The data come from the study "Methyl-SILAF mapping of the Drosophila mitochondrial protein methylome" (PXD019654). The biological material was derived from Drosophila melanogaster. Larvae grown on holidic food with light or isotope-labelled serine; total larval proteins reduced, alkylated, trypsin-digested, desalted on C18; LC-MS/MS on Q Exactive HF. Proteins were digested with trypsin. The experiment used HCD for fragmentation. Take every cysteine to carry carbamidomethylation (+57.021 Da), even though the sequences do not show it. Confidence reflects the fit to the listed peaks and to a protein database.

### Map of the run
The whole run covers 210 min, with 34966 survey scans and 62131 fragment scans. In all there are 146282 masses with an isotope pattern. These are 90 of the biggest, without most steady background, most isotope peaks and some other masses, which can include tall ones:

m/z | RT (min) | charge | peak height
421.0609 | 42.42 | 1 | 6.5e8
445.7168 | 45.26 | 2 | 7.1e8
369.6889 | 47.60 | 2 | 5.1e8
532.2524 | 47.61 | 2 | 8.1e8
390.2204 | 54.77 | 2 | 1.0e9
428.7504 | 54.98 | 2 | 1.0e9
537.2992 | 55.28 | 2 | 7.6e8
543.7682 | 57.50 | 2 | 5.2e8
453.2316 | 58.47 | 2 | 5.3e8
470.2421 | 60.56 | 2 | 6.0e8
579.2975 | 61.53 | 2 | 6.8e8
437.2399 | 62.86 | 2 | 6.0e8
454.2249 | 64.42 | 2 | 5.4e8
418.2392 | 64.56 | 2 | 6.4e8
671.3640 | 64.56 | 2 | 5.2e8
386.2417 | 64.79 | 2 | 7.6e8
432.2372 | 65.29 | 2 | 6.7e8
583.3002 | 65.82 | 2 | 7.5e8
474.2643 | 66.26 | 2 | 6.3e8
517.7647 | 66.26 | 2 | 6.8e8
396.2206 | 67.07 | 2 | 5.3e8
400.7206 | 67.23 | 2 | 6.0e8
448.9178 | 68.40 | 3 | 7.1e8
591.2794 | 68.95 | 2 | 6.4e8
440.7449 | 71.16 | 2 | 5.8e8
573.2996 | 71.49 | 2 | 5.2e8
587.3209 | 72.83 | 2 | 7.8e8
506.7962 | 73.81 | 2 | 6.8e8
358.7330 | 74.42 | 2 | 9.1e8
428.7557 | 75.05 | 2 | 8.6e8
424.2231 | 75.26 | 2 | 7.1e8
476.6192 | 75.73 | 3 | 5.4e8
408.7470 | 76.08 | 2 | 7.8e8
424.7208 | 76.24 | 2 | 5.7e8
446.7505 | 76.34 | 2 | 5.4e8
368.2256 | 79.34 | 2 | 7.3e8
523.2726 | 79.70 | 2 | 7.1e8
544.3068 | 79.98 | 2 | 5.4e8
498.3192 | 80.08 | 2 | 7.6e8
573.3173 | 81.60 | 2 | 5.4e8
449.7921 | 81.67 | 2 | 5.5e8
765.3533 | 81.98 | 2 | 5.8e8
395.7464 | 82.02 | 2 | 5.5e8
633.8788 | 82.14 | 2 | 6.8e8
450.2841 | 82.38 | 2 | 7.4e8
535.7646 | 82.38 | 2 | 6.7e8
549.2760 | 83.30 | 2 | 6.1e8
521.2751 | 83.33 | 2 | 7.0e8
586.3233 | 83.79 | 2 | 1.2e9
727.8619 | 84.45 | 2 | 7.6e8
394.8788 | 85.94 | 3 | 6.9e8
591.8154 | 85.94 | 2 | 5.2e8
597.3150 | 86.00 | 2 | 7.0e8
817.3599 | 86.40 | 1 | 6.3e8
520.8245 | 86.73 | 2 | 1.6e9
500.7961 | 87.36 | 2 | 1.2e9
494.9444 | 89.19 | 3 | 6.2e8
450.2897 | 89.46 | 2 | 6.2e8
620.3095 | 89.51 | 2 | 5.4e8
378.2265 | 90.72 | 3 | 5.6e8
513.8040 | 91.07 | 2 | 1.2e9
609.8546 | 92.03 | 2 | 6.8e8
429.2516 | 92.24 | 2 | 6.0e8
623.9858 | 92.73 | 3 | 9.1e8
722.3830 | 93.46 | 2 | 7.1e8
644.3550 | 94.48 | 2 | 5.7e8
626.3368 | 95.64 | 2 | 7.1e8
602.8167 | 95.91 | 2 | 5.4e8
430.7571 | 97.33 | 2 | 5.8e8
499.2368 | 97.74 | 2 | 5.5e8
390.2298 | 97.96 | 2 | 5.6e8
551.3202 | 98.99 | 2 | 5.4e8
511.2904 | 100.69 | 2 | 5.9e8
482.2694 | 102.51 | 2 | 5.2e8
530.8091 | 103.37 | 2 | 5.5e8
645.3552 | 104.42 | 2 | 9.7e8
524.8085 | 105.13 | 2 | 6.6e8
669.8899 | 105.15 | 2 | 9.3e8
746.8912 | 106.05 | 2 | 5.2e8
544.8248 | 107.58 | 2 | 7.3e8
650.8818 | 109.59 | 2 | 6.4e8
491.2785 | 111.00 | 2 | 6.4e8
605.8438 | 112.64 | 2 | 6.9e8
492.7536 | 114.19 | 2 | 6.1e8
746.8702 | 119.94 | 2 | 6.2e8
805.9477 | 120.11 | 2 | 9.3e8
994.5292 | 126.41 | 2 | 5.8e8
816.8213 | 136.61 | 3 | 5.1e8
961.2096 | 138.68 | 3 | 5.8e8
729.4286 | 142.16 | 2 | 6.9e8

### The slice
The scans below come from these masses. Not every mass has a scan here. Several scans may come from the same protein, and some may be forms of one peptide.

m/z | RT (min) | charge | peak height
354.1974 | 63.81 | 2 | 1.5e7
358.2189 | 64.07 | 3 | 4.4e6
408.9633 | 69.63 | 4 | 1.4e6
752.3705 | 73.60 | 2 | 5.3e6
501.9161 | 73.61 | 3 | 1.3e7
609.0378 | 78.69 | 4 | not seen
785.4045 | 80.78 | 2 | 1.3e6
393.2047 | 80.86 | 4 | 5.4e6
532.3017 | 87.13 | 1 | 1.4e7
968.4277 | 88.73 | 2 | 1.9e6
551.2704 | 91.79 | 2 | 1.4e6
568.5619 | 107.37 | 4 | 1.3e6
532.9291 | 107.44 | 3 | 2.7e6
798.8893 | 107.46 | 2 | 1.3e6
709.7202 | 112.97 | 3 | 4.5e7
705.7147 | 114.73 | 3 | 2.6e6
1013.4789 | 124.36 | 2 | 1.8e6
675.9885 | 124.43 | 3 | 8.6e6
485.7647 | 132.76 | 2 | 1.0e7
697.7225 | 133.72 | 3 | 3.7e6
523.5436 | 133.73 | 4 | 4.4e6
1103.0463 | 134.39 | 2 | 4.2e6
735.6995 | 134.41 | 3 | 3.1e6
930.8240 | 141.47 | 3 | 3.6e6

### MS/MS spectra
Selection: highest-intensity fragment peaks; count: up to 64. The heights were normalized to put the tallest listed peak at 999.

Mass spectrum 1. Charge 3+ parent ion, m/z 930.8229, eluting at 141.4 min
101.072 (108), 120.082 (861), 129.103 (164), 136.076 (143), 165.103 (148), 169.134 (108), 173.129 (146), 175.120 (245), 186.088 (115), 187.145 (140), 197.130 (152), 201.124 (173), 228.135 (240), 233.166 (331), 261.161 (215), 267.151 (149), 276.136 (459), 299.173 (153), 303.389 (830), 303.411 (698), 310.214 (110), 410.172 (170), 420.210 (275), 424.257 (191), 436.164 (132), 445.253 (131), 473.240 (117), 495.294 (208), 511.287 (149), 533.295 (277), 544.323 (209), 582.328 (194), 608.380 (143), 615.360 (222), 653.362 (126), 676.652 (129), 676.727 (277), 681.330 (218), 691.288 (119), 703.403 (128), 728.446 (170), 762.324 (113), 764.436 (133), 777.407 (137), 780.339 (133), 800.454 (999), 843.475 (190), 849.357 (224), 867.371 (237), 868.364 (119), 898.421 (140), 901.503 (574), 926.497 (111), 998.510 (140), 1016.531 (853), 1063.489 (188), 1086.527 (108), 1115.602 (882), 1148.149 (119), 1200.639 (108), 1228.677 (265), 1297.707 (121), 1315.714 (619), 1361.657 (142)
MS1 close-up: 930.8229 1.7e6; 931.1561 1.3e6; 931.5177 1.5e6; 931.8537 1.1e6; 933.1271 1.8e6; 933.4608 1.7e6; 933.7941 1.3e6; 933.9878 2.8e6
Assigned peaks:
mz,ion
420.210,y4
533.295,y5 +L
267.151,y5++
703.403,y7 +GI
800.454,y8 +P
901.503,y9 +T
1016.531,y10 +D
1115.602,y11 +V
1228.677,y12 +I
1315.714,y13 +S
276.136,b2 +FQ
436.164,b3 +C
780.339,b7
867.371,b8 +S
1063.489,b10 +PV
1361.657,b13 +LNA
129.103,y1-H2O
998.510,y10-H2O
1297.707,y13-H2O
691.288,b6-H2O
762.324,b7-H2O
849.357,b8-H2O
169.134,int(PV-CO)
173.129,int(IS-CO)
186.088,int(NA)
197.130,int(PV)
201.124,int(IS)
228.135,int(LN)
299.173,int(LNA)
310.214,int(PVL)
424.257,int(PVLN)
495.294,int(PVLNA)
608.380,int(PVLNAI)
101.072,imm. Q
120.082,imm. F
Peptide matches:
* FQCSSVASPVLNAISIVDTPGILSGEK at M+1 | 0.99
From: AT21416p (Past1, Q8T8W3)

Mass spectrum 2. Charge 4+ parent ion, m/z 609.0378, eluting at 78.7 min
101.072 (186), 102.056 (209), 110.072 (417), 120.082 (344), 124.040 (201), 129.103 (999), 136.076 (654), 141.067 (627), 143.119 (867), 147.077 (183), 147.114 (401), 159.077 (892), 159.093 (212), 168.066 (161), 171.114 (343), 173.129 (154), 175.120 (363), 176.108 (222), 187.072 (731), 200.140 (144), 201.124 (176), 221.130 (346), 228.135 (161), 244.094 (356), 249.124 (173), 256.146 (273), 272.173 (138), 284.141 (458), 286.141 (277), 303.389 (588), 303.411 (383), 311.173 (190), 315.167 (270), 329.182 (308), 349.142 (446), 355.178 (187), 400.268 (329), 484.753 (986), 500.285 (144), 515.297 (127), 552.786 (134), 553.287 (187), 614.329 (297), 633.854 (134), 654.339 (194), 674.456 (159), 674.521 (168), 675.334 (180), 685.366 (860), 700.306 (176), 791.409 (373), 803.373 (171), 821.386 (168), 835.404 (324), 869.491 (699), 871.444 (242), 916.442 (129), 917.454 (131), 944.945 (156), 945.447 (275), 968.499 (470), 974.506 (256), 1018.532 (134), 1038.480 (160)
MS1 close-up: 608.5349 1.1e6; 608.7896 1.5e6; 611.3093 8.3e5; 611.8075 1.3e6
Assigned peaks:
mz,ion
175.120,y1 +R
272.173,y2 +P
400.268,y3 +K
515.297,y4 +D
916.442,y14++
944.945,y15++ +G
187.072,b2 +GE
244.094,b3 +G
159.077,a2
286.141,int(GID)
102.056,imm. E
110.072,imm. H
136.076,imm. Y
159.093,imm. W
945.447,y15++ 13C
Peptide matches:
* GEGIDAGYGEHEWICNKDKPR at M+2 | 0.90
From: AT21416p (Past1, Q8T8W3)

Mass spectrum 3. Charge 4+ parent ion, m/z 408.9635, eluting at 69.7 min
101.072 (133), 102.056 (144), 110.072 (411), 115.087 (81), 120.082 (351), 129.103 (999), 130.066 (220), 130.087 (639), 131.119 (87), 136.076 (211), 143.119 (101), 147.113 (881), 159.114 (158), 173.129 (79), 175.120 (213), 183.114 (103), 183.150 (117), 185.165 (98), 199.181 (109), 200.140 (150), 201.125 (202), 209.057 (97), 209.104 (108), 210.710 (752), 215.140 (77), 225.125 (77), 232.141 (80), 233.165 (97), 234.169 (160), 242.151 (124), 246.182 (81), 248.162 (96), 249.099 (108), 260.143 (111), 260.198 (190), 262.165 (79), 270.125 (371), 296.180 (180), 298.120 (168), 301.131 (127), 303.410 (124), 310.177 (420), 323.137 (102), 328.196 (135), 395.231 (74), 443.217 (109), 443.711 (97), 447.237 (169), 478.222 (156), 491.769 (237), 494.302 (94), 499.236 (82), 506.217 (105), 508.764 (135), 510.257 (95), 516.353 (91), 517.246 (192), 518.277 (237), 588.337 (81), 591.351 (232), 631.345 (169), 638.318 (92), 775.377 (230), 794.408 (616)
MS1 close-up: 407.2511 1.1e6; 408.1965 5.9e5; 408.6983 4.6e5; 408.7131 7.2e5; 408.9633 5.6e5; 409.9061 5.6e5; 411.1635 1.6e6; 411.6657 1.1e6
Assigned peaks:
mz,ion
147.113,y1 +K
248.162,y2 +T
395.231,y3 +F
510.257,y4 +D
638.318,y5 +Q
775.377,y6 +H
508.764,y8++ +LQ
260.143,b2 +KM
517.246,b4 +QE
129.103,y1-H2O
130.087,y1-NH3
443.217,y7-H2O++
443.711,y7-NH3++
499.236,b4-H2O
101.072,imm. Q
102.056,imm. E
110.072,imm. H
120.082,imm. F
Peptide matches:
* KMQEVLQHQDFTK at M+1 | 0.99
From: AT21416p (Past1, Q8T8W3)

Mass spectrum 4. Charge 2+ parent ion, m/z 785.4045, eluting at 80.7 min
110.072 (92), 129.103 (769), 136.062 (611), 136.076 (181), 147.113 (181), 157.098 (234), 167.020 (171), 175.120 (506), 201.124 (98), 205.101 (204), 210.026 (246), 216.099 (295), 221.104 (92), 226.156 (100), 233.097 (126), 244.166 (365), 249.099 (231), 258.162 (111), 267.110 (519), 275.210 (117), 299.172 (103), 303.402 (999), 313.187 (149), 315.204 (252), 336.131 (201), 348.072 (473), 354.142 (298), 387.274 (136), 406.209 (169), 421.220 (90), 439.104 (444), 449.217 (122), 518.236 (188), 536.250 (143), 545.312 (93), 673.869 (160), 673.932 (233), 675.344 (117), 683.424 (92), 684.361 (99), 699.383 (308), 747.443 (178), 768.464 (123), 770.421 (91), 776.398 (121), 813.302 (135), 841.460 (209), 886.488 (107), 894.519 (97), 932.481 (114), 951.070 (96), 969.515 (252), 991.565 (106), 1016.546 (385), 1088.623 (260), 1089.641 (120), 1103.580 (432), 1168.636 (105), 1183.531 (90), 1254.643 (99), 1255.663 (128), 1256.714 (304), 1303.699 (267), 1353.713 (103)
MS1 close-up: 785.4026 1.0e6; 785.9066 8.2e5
Assigned peaks:
mz,ion
147.113,y1 +K
275.210,y2 +K
747.443,y6
1016.546,y9 +PGD
1103.580,y10 +S
1303.699,y12 +SI
267.110,b2 +EH
354.142,b3 +S
129.103,y1-H2O
249.099,b2-H2O
336.131,b3-H2O
449.217,b4-H2O
536.250,b5-H2O
776.398,p-H2O++
110.072,imm. H
Peptide matches:
* EHSISPGDFPDIKK | 0.99
From: AT21416p (Past1, Q8T8W3)

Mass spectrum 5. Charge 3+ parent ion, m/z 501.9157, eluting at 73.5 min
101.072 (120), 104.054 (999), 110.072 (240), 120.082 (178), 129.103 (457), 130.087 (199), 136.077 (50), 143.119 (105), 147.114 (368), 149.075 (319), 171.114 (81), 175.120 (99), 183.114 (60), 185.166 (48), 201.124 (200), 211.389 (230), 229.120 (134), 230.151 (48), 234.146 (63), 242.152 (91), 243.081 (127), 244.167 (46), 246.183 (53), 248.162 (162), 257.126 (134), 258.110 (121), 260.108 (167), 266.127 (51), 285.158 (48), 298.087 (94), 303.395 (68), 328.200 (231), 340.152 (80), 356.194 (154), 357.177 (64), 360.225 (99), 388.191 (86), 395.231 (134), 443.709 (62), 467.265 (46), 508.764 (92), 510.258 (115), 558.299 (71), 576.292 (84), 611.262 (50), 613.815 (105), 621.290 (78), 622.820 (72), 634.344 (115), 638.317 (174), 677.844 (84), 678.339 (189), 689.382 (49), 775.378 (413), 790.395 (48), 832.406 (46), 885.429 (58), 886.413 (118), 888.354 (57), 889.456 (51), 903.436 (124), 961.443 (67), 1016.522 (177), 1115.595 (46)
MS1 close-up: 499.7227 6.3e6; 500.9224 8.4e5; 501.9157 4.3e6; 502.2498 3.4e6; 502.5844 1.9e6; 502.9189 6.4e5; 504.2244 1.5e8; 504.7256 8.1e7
Assigned peaks:
mz,ion
147.114,y1 +K
248.162,y2 +T
395.231,y3 +F
510.258,y4 +D
638.317,y5 +Q
775.378,y6 +H
388.191,y6++
903.436,y7 +Q
1016.522,y8 +L
508.764,y8++
1115.595,y9 +V
558.299,y9++
622.820,y10++ +E
260.108,b2 +MQ
129.103,y1-H2O
130.087,y1-NH3
230.151,y2-H2O
621.290,y5-NH3
885.429,y7-H2O
886.413,y7-NH3
443.709,y7-NH3++
613.815,y10-H2O++
677.844,y11-H2O++
678.339,y11-NH3++
243.081,b2-NH3
201.124,int(EV-CO)
229.120,int(EV)
242.152,int(LQ)
258.110,int(QE)
266.127,int(QH)
357.177,int(QEV)
101.072,imm. Q
104.054,imm. M
110.072,imm. H
120.082,imm. F
Peptide matches:
* MQEVLQHQDFTK | 0.99
From: AT21416p (Past1, Q8T8W3)

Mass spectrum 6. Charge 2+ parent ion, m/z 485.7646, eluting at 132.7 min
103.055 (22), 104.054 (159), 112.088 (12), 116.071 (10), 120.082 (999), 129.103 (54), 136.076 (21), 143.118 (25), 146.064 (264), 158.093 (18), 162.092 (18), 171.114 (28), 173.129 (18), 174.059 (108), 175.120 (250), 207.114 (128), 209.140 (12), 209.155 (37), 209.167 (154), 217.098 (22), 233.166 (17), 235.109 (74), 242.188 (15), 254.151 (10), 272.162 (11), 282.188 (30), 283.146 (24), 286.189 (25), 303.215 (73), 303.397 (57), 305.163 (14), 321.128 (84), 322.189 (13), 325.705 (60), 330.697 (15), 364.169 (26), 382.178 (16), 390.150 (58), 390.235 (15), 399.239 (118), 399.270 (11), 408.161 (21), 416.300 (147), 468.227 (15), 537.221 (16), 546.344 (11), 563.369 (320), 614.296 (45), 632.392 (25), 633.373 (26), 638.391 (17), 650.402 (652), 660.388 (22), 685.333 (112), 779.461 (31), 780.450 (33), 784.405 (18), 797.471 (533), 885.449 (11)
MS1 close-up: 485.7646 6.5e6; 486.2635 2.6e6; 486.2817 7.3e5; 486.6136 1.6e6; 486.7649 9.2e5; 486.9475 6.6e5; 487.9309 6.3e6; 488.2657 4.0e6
Assigned peaks:
mz,ion
175.120,y1 +R
303.215,y2 +K
416.300,y3 +L
563.369,y4 +F
282.188,y4++
650.402,y5 +S
325.705,y5++
797.471,y6 +F
399.239,y6++
174.059,b1 +(ac)-M
321.128,b2 +F
408.161,b3 +S
158.093,y1-NH3
286.189,y2-NH3
399.270,y3-NH3
546.344,y4-NH3
632.392,y5-H2O
633.373,y5-NH3
779.461,y6-H2O
780.450,y6-NH3
390.235,y6-H2O++
390.150,b3-H2O
537.221,b4-H2O
146.064,a1
207.114,int(FS-CO)
217.098,int(FS-H2O)
235.109,int(FS)
242.188,int(LK)
364.169,int(FSF-H2O)
382.178,int(FSF)
104.054,imm. M
112.088,imm. R-NH3
120.082,imm. F
Peptide matches:
* (ac)-MFSFLKR | 0.99
From: a variant or close relative of AT21416p (Past1, Q8T8W3)

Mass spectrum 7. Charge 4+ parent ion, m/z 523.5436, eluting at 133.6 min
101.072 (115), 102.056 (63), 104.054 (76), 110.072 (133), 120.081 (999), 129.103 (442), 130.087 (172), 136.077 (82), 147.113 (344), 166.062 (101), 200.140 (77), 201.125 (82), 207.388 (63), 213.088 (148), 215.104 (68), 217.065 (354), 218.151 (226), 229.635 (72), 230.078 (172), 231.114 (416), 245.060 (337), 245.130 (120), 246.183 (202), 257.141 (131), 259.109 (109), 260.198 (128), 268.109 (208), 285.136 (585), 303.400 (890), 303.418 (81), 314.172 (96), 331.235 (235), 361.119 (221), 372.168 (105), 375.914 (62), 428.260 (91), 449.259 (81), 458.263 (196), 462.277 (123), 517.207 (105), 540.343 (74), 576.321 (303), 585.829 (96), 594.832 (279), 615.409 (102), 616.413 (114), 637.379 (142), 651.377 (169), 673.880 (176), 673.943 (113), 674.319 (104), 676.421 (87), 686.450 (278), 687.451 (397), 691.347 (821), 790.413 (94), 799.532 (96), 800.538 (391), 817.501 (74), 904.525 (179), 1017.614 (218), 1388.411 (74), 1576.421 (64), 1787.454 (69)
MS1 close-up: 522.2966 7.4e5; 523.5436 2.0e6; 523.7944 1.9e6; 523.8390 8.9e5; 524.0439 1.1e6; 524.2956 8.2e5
Assigned peaks:
mz,ion
147.113,y1 +K
218.151,y2 +A
331.235,y3 +L
462.277,y4 +M
576.321,y5 +N
691.347,y6 +D
790.413,y7 +V
285.136,b2 +FH
372.168,b3 +S
594.832,b10++
651.377,b11++ +I
129.103,y1-H2O
130.087,y1-NH3
200.140,y2-H2O
201.125,y2-NH3
674.319,y6-NH3
585.829,b10-H2O++
257.141,a2
361.119,int(DNM)
104.054,imm. M
110.072,imm. H
120.081,imm. F
Peptide matches:
* FHSLKPHLLDIVDNMLAK | 0.99
From: AT21416p (Past1, Q8T8W3)

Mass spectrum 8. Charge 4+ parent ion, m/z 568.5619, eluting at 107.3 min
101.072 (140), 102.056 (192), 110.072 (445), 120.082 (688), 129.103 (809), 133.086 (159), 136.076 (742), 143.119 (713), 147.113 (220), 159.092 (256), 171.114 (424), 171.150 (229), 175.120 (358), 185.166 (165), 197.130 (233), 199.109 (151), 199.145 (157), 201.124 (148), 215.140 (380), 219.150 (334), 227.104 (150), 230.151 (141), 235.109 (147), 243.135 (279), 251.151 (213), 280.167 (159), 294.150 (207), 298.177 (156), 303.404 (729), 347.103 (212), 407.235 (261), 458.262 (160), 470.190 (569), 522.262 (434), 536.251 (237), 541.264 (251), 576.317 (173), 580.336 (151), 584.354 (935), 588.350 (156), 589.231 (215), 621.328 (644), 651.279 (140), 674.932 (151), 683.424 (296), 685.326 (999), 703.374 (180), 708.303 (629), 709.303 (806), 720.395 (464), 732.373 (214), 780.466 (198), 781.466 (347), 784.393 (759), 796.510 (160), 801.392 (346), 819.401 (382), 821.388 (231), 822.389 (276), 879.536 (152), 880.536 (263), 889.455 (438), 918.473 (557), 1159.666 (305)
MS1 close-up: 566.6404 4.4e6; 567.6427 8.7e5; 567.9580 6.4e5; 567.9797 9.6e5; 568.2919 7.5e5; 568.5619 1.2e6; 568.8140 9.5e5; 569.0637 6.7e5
Assigned peaks:
mz,ion
175.120,y1 +R
584.354,y5
683.424,y6 +V
796.510,y7 +L
1159.666,y10 +PEH
580.336,y10++
243.135,b2 +LE
589.231,b5 +GCE
215.140,a2
102.056,imm. E
110.072,imm. H
Peptide matches:
* LEGCELPTVLPEHLVPPSKR | 0.90
From: AT21416p (Past1, Q8T8W3)
Further peaks fit a co-eluting peptide: GLGNKDFSVVYDLM(ox)K/3 at m/z 567.96, with y1 147.113, b2 171.114, y2 294.150, y3 407.235, y4 522.262, y5 685.326, b7 732.373, y6 784.393, b8 819.401, b9 918.473

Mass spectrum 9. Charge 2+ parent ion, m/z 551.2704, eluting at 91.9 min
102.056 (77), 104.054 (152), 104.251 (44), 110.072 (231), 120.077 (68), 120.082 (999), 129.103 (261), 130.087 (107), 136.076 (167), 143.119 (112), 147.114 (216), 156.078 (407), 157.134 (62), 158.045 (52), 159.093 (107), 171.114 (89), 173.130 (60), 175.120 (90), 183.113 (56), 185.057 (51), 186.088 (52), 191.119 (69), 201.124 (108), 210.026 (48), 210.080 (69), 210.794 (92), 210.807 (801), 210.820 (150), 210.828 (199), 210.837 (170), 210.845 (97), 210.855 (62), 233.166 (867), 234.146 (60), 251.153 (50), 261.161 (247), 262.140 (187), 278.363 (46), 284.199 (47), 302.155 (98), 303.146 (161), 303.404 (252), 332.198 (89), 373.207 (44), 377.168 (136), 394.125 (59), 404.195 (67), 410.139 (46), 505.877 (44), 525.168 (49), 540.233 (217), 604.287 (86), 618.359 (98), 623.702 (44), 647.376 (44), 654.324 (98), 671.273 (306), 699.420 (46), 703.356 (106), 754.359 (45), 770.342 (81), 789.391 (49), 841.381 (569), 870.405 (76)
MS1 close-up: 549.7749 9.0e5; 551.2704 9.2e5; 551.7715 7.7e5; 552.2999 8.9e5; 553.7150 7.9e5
Assigned peaks:
mz,ion
147.114,y1 +K
262.140,y2 +D
377.168,y3 +D
540.233,y4 +Y
671.273,y5 +M
770.342,y6 +V
841.381,y7 +A
261.161,b2 +FI
332.198,b3 +A
129.103,y1-H2O
130.087,y1-NH3
233.166,a2
143.119,int(AV-CO)
171.114,int(AV)
284.199,int(IAV)
302.155,int(AVM)
394.125,int(YDD)
410.139,int(MYD)
525.168,int(MYDD)
104.054,imm. M
120.082,imm. F
136.076,imm. Y
Peptide matches:
* FIAVMYDDK | 0.99
From: AT21416p (Past1, Q8T8W3)

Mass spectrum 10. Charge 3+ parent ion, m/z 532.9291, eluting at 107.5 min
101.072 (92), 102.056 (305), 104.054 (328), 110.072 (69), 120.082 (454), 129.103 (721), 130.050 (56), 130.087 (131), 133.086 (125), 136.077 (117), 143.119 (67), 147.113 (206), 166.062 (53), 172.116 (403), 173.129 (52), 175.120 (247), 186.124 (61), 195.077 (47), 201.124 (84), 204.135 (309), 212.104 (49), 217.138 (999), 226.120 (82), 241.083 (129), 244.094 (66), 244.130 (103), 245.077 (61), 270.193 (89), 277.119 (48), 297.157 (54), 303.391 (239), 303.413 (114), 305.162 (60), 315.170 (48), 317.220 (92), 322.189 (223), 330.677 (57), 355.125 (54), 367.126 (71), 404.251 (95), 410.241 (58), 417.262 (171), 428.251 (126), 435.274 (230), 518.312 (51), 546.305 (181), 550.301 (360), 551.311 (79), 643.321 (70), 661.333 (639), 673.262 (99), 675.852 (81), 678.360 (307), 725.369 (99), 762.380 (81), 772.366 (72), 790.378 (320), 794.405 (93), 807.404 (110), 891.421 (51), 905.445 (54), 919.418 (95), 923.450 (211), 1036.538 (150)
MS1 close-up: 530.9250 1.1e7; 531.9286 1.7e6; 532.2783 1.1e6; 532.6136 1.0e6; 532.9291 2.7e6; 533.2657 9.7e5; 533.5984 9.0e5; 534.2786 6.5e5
Assigned peaks:
mz,ion
175.120,y1 +R
322.189,y2 +F
435.274,y3 +L
550.301,y4 +D
678.360,y5 +Q
807.404,y6 +E
270.193,b2 +RL
417.262,b3 +F
546.305,b4 +E
661.333,b5 +D
790.378,b6 +E
919.418,b7 +E
305.162,y2-NH3
330.677,y5-H2O++
643.321,b5-H2O
772.366,b6-H2O
518.312,a4
762.380,a6
891.421,a7
101.072,imm. Q
102.056,imm. E
120.082,imm. F
Peptide matches:
* RLFEDEEQDLFR | 0.99
From: AT21416p (Past1, Q8T8W3)

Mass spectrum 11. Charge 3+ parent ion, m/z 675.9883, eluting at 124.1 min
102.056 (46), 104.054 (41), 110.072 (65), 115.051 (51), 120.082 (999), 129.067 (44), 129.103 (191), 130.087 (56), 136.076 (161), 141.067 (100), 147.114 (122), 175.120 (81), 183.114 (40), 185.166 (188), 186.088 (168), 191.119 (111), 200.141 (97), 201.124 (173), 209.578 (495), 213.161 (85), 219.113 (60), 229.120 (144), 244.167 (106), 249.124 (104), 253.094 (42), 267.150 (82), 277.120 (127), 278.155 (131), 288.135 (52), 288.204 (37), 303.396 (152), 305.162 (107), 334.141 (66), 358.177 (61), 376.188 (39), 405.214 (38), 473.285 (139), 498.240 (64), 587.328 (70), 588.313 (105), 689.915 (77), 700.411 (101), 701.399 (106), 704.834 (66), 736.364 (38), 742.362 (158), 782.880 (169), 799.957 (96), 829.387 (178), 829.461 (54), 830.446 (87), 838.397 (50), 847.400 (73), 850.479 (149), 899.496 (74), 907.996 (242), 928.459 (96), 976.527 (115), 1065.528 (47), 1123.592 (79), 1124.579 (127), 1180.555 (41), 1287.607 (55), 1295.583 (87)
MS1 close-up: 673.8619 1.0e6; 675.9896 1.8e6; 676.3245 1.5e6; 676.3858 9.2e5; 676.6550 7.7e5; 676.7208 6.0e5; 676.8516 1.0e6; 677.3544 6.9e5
Assigned peaks:
mz,ion
147.114,y1 +K
278.155,y2 +M
498.240,y4 +GY
742.362,y6 +PF
829.387,y7 +S
928.459,y8 +V
1065.528,y9 +H
1180.555,y10 +D
1295.583,y11 +D
704.834,y12++ +I
782.880,y14++ +GV
847.400,y15++ +E
115.051,b2 +GG
186.088,b3 +A
129.103,y1-H2O
130.087,y1-NH3
838.397,y15-H2O++
334.141,int(FEG)
102.056,imm. E
104.054,imm. M
110.072,imm. H
120.082,imm. F
136.076,imm. Y
Peptide matches:
* GGAFEGVIDDHVSPFGYMK | 0.99
From: AT21416p (Past1, Q8T8W3)

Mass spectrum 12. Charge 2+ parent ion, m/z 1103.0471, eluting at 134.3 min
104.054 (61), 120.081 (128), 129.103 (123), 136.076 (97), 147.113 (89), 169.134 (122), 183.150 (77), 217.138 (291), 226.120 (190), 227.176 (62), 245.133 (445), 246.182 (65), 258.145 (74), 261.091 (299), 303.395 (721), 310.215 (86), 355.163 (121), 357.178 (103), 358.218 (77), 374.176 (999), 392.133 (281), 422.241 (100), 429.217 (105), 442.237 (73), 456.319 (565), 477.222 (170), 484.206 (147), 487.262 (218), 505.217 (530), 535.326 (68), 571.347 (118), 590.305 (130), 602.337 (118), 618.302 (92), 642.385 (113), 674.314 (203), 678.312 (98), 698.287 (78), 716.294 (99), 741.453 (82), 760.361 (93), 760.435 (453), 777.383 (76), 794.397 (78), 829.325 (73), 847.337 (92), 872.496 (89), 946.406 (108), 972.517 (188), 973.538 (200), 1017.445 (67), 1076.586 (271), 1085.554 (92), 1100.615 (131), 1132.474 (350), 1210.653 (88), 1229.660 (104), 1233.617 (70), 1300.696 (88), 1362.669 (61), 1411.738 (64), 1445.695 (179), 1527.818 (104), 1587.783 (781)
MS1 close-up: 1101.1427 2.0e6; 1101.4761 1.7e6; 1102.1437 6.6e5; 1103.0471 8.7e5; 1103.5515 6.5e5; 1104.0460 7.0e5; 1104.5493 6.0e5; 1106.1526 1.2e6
Assigned peaks:
mz,ion
147.113,y1 +K
246.182,y2 +V
456.319,y4 +PI
571.347,y5 +D
642.385,y6 +A
741.453,y7 +V
872.496,y8 +M
973.538,y9 +T
1233.617,y11 +EM
1362.669,y12 +E
1587.783,y14 +PQ
794.397,y14++
245.133,b2 +LM
374.176,b3 +E
505.217,b4 +M
618.302,b5 +I
129.103,y1-H2O
217.138,a2
477.222,a4
590.305,a5
226.120,int(PQ)
261.091,int(ME)
310.215,int(PIV)
355.163,int(PQE)
392.133,int(MEM)
484.206,int(PQEE)
716.294,int(PQEEMT)
104.054,imm. M
Peptide matches:
* LMEMIPQEEMTMVADPIVK | 0.99
From: AT21416p (Past1, Q8T8W3)

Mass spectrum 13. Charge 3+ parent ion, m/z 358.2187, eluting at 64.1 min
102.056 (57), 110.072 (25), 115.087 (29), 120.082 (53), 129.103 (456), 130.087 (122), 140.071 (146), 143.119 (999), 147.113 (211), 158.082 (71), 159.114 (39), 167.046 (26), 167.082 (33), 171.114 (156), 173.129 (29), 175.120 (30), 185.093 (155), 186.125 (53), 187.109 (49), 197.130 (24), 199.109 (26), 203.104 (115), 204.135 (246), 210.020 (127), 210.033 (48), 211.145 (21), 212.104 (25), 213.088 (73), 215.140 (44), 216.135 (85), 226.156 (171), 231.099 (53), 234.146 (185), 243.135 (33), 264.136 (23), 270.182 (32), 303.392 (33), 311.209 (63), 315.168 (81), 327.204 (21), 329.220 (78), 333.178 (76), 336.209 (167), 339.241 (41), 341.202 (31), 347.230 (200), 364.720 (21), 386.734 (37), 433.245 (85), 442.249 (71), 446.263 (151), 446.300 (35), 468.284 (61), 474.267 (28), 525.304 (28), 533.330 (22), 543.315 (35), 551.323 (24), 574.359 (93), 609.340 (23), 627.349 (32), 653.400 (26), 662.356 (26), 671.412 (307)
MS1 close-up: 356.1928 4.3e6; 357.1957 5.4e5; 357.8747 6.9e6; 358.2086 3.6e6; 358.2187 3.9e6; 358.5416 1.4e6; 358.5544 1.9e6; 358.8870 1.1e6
Assigned peaks:
mz,ion
147.113,y1 +K
234.146,y2 +S
347.230,y3 +L
446.300,y4 +V
533.330,y5 +S
216.135,b2 +SK
329.220,b3 +L
627.349,b6 +PNS
129.103,y1-H2O
130.087,y1-NH3
215.140,y4-NH3++
199.109,b2-NH3
311.209,b3-H2O
609.340,b6-H2O
Peptide matches:
* SKLPNSVLSK | 0.99
From: AT21416p (Past1, Q8T8W3)
Further peaks fit a co-eluting peptide: GLETPKIEGK/3 at m/z 357.87, with b2 171.114, y2 204.135, y3 333.178, y4 446.263, y5 574.359, y6 671.412

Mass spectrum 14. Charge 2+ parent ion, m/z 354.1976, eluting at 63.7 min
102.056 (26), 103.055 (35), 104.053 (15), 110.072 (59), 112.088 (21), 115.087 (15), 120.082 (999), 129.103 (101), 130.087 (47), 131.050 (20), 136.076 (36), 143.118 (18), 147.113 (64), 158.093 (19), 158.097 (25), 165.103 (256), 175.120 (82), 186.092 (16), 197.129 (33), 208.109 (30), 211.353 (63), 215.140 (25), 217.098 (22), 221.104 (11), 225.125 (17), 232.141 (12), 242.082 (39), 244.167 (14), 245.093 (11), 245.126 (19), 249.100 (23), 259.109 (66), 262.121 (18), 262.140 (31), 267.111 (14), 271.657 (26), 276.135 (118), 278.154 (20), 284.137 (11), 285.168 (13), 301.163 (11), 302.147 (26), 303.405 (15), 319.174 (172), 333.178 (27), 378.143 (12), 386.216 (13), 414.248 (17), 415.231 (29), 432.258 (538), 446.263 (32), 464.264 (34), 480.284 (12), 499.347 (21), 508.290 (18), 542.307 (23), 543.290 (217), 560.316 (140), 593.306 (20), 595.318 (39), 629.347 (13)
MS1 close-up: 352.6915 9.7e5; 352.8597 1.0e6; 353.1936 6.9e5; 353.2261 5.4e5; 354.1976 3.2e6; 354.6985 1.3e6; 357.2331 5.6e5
Assigned peaks:
mz,ion
175.120,y1 +R
432.258,y4 +GLS
560.316,y6 +GA
276.135,b3 +FGA
158.093,y1-NH3
245.126,y2-NH3
414.248,y4-H2O
415.231,y4-NH3
542.307,y6-H2O
543.290,y6-NH3
271.657,y6-H2O++
112.088,imm. R-NH3
120.082,imm. F
Peptide matches:
* FGAGLSR | 0.45
* FGALGSR | 0.10
The peaks leave doubt about the order of one residue pair.
From: MIP03833p (CG33493-RA, B9EQY9), if the peptide is right

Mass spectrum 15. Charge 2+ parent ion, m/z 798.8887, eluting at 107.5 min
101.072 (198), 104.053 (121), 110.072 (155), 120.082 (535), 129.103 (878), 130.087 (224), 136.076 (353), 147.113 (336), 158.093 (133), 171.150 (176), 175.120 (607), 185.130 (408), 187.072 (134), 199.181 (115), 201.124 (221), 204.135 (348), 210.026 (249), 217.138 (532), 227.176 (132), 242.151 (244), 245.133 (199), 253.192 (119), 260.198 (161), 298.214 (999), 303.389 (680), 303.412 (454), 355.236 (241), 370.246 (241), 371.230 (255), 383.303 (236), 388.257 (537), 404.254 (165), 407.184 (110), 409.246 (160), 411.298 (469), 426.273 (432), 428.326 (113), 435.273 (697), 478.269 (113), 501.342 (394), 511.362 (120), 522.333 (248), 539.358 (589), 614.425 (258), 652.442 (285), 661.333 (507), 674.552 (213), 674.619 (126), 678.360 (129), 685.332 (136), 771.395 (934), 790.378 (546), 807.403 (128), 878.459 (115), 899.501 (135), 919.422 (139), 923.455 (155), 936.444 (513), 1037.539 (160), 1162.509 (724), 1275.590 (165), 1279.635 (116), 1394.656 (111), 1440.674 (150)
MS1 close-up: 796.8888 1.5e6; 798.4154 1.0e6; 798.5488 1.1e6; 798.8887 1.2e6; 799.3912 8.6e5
The same neutral mass as scan 10, at another charge and at about the same time. Recurring here: scan 10's b5, b6, b7, y1, y3, y5 and y6.
Assigned peaks:
mz,ion
175.120,y1 +R
435.273,y3 +LF
678.360,y5 +QD
807.403,y6 +E
936.444,y7 +E
1440.674,y11
661.333,b5
790.378,b6 +E
919.422,b7 +E
1162.509,b9 +QD
1275.590,b10 +L
158.093,y1-NH3
101.072,imm. Q
120.082,imm. F
Peptide matches:
* RLFEDEEQDLFR | 0.99
From: AT21416p (Past1, Q8T8W3)

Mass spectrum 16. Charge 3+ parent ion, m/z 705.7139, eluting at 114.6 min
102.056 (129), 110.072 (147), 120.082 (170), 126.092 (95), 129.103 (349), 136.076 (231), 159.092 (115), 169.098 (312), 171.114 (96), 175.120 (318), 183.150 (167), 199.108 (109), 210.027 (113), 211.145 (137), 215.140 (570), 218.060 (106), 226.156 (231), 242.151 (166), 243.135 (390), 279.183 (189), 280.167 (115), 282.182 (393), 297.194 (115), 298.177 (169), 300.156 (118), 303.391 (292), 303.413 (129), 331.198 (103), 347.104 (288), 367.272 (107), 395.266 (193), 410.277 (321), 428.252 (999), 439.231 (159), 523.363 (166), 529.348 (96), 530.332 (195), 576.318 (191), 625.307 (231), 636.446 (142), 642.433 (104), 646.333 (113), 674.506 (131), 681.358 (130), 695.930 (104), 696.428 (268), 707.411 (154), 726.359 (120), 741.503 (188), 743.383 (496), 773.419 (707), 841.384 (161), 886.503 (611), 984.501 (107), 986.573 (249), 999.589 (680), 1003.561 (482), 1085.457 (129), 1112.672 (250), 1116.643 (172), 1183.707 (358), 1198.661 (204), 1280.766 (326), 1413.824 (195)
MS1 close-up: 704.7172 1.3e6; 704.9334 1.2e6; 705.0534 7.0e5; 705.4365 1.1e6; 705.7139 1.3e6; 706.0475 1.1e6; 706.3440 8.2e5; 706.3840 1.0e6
Relative to scan 8, this peptide measures about 156.10 Da lighter. Shared peaks include that scan's b2. Shifted by that mass: scan 8's y5 to 428.252 (y4 here), y10 to 1003.561 (y9 here).
Assigned peaks:
mz,ion
331.198,y3 +PSK
428.252,y4 +P
1003.561,y9
1116.643,y10 +L
1413.824,y13 +PTV
707.411,y13++
243.135,b2 +LE
300.156,b3 +G
129.103,y1-H2O
215.140,a2
280.167,int(PTV-H2O)
298.177,int(PTV)
347.104,int(EGC)
576.318,int(PEHLV)
102.056,imm. E
110.072,imm. H
Peptide matches:
* LEGCELPTVLPEHLVPPSK | 0.90
From: AT21416p (Past1, Q8T8W3)
Further peaks fit a co-eluting peptide: KPAIIIGADLLER/2 at m/z 704.93, with y1 175.120, b2 226.156, b3 297.194, b4 410.277, b5 523.363, y4 530.332, b6 636.446, y7 773.419, y8 886.503, y9 999.589, y10 1112.672, y11 1183.707, y12 1280.766

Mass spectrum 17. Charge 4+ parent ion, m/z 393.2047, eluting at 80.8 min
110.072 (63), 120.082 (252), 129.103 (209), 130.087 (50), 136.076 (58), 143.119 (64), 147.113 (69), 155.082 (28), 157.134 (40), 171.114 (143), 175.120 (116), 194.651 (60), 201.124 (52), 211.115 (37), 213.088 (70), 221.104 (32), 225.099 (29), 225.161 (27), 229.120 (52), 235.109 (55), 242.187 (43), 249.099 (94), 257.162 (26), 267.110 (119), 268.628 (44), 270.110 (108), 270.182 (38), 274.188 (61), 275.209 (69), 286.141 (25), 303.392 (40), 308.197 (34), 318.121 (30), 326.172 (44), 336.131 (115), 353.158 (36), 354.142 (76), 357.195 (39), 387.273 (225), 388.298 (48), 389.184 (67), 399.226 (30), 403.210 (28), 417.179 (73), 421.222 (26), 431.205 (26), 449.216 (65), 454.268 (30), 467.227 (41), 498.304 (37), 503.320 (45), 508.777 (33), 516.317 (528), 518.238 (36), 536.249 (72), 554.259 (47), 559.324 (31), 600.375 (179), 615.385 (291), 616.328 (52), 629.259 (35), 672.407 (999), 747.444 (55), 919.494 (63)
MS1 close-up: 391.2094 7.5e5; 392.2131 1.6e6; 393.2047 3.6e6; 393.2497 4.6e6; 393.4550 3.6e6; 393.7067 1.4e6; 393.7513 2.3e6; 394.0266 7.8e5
Same neutral mass as scan 4, at another charge and at about the same time. Recurring here: that scan's b2, b3, y1, y2 and y6.
Assigned peaks:
mz,ion
147.113,y1 +K
275.209,y2 +K
388.298,y3 +I
194.651,y3++
503.320,y4 +D
600.375,y5 +P
747.444,y6 +F
919.494,y8 +GD
508.777,y9++ +P
267.110,b2 +EH
354.142,b3 +S
467.227,b4 +I
554.259,b5 +S
129.103,y1-H2O
130.087,y1-NH3
249.099,b2-H2O
336.131,b3-H2O
449.216,b4-H2O
536.249,b5-H2O
268.628,b5-H2O++
270.110,int(PGD)
326.172,int(PDI)
417.179,int(PGDF)
454.268,int(PDIK)
629.259,int(PGDFPD)
110.072,imm. H
120.082,imm. F
Peptide matches:
* EHSISPGDFPDIKK | 0.99
From: AT21416p (Past1, Q8T8W3)
Further peaks fit a co-eluting peptide: LGVEIVR/2 at m/z 393.25, with b2 171.114, y1 175.120, b3 270.182, y2 274.188, y3 387.273, b4 399.226, y4 516.317, y5 615.385, y6 672.407

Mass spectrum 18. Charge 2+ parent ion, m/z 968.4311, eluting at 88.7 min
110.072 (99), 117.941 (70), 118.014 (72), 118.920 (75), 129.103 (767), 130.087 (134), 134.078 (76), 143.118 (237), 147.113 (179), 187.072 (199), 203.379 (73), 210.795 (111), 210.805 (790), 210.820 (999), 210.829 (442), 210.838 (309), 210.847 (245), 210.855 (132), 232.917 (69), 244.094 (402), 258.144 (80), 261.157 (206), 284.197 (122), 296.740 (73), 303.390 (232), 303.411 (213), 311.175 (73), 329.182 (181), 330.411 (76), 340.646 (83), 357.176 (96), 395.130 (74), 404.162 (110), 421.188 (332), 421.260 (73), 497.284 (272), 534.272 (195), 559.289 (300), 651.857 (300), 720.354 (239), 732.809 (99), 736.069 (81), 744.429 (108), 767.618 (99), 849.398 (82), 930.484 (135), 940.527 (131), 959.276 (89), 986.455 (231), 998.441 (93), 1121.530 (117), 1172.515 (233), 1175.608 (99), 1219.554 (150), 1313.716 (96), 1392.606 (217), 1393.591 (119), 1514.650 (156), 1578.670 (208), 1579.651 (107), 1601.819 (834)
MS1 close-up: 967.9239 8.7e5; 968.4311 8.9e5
Assigned peaks:
mz,ion
147.113,y1 +K
261.157,y2 +N
421.188,y3 +C
534.272,y4 +I
720.354,y5 +W
849.398,y6 +E
986.455,y7 +H
1172.515,y9 +GE
1392.606,y11 +GY
1578.670,y13 +DA
187.072,b2 +GE
244.094,b3 +G
357.176,b4 +I
1514.650,b14
129.103,y1-H2O
130.087,y1-NH3
404.162,y3-NH3
329.182,a4
110.072,imm. H
Peptide matches:
* GEGIDAGYGEHEWICNK at M+1 | 0.99
From: AT21416p (Past1, Q8T8W3)

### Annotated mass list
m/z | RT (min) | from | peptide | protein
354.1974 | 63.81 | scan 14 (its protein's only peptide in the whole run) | FGAGLSR (only a guess) | MIP03833p (B9EQY9), if the peptide is right (rests on one peptide)
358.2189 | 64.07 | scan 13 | SKLPNSVLSK | Past1
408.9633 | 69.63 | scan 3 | KMQEVLQHQDFTK at M+1 | Past1
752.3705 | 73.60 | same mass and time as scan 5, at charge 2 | MQEVLQHQDFTK | Past1
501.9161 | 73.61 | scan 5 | MQEVLQHQDFTK | Past1
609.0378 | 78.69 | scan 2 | GEGIDAGYGEHEWICNKDKPR at M+2 | Past1
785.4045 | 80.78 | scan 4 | EHSISPGDFPDIKK | Past1
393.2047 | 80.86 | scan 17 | EHSISPGDFPDIKK | Past1
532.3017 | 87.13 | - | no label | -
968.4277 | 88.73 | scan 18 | GEGIDAGYGEHEWICNK at M+1 | Past1
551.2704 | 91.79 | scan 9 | FIAVMYDDK | Past1
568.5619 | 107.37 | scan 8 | LEGCELPTVLPEHLVPPSKR | Past1
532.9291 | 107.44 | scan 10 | RLFEDEEQDLFR | Past1
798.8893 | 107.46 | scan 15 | RLFEDEEQDLFR | Past1
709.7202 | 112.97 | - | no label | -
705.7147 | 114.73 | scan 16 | LEGCELPTVLPEHLVPPSK | Past1
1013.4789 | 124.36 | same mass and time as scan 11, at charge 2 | GGAFEGVIDDHVSPFGYMK | Past1
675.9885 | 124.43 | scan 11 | GGAFEGVIDDHVSPFGYMK | Past1
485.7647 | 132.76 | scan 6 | (ac)-MFSFLKR | a variant or close relative of Past1
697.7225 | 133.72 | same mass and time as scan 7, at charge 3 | FHSLKPHLLDIVDNMLAK | Past1
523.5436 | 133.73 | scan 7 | FHSLKPHLLDIVDNMLAK | Past1
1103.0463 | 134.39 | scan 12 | LMEMIPQEEMTMVADPIVK | Past1
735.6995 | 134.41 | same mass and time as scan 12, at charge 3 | LMEMIPQEEMTMVADPIVK | Past1
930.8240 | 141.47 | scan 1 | FQCSSVASPVLNAISIVDTPGILSGEK at M+1 | Past1

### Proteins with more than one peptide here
- Scans 1, 2, 3, 4, 5, 6, 7, 8, 9, 10, 11, 12, 13, 15, 16, 17 and 18: 15 peptides of AT21416p (Past1, Q8T8W3) or of its close relatives.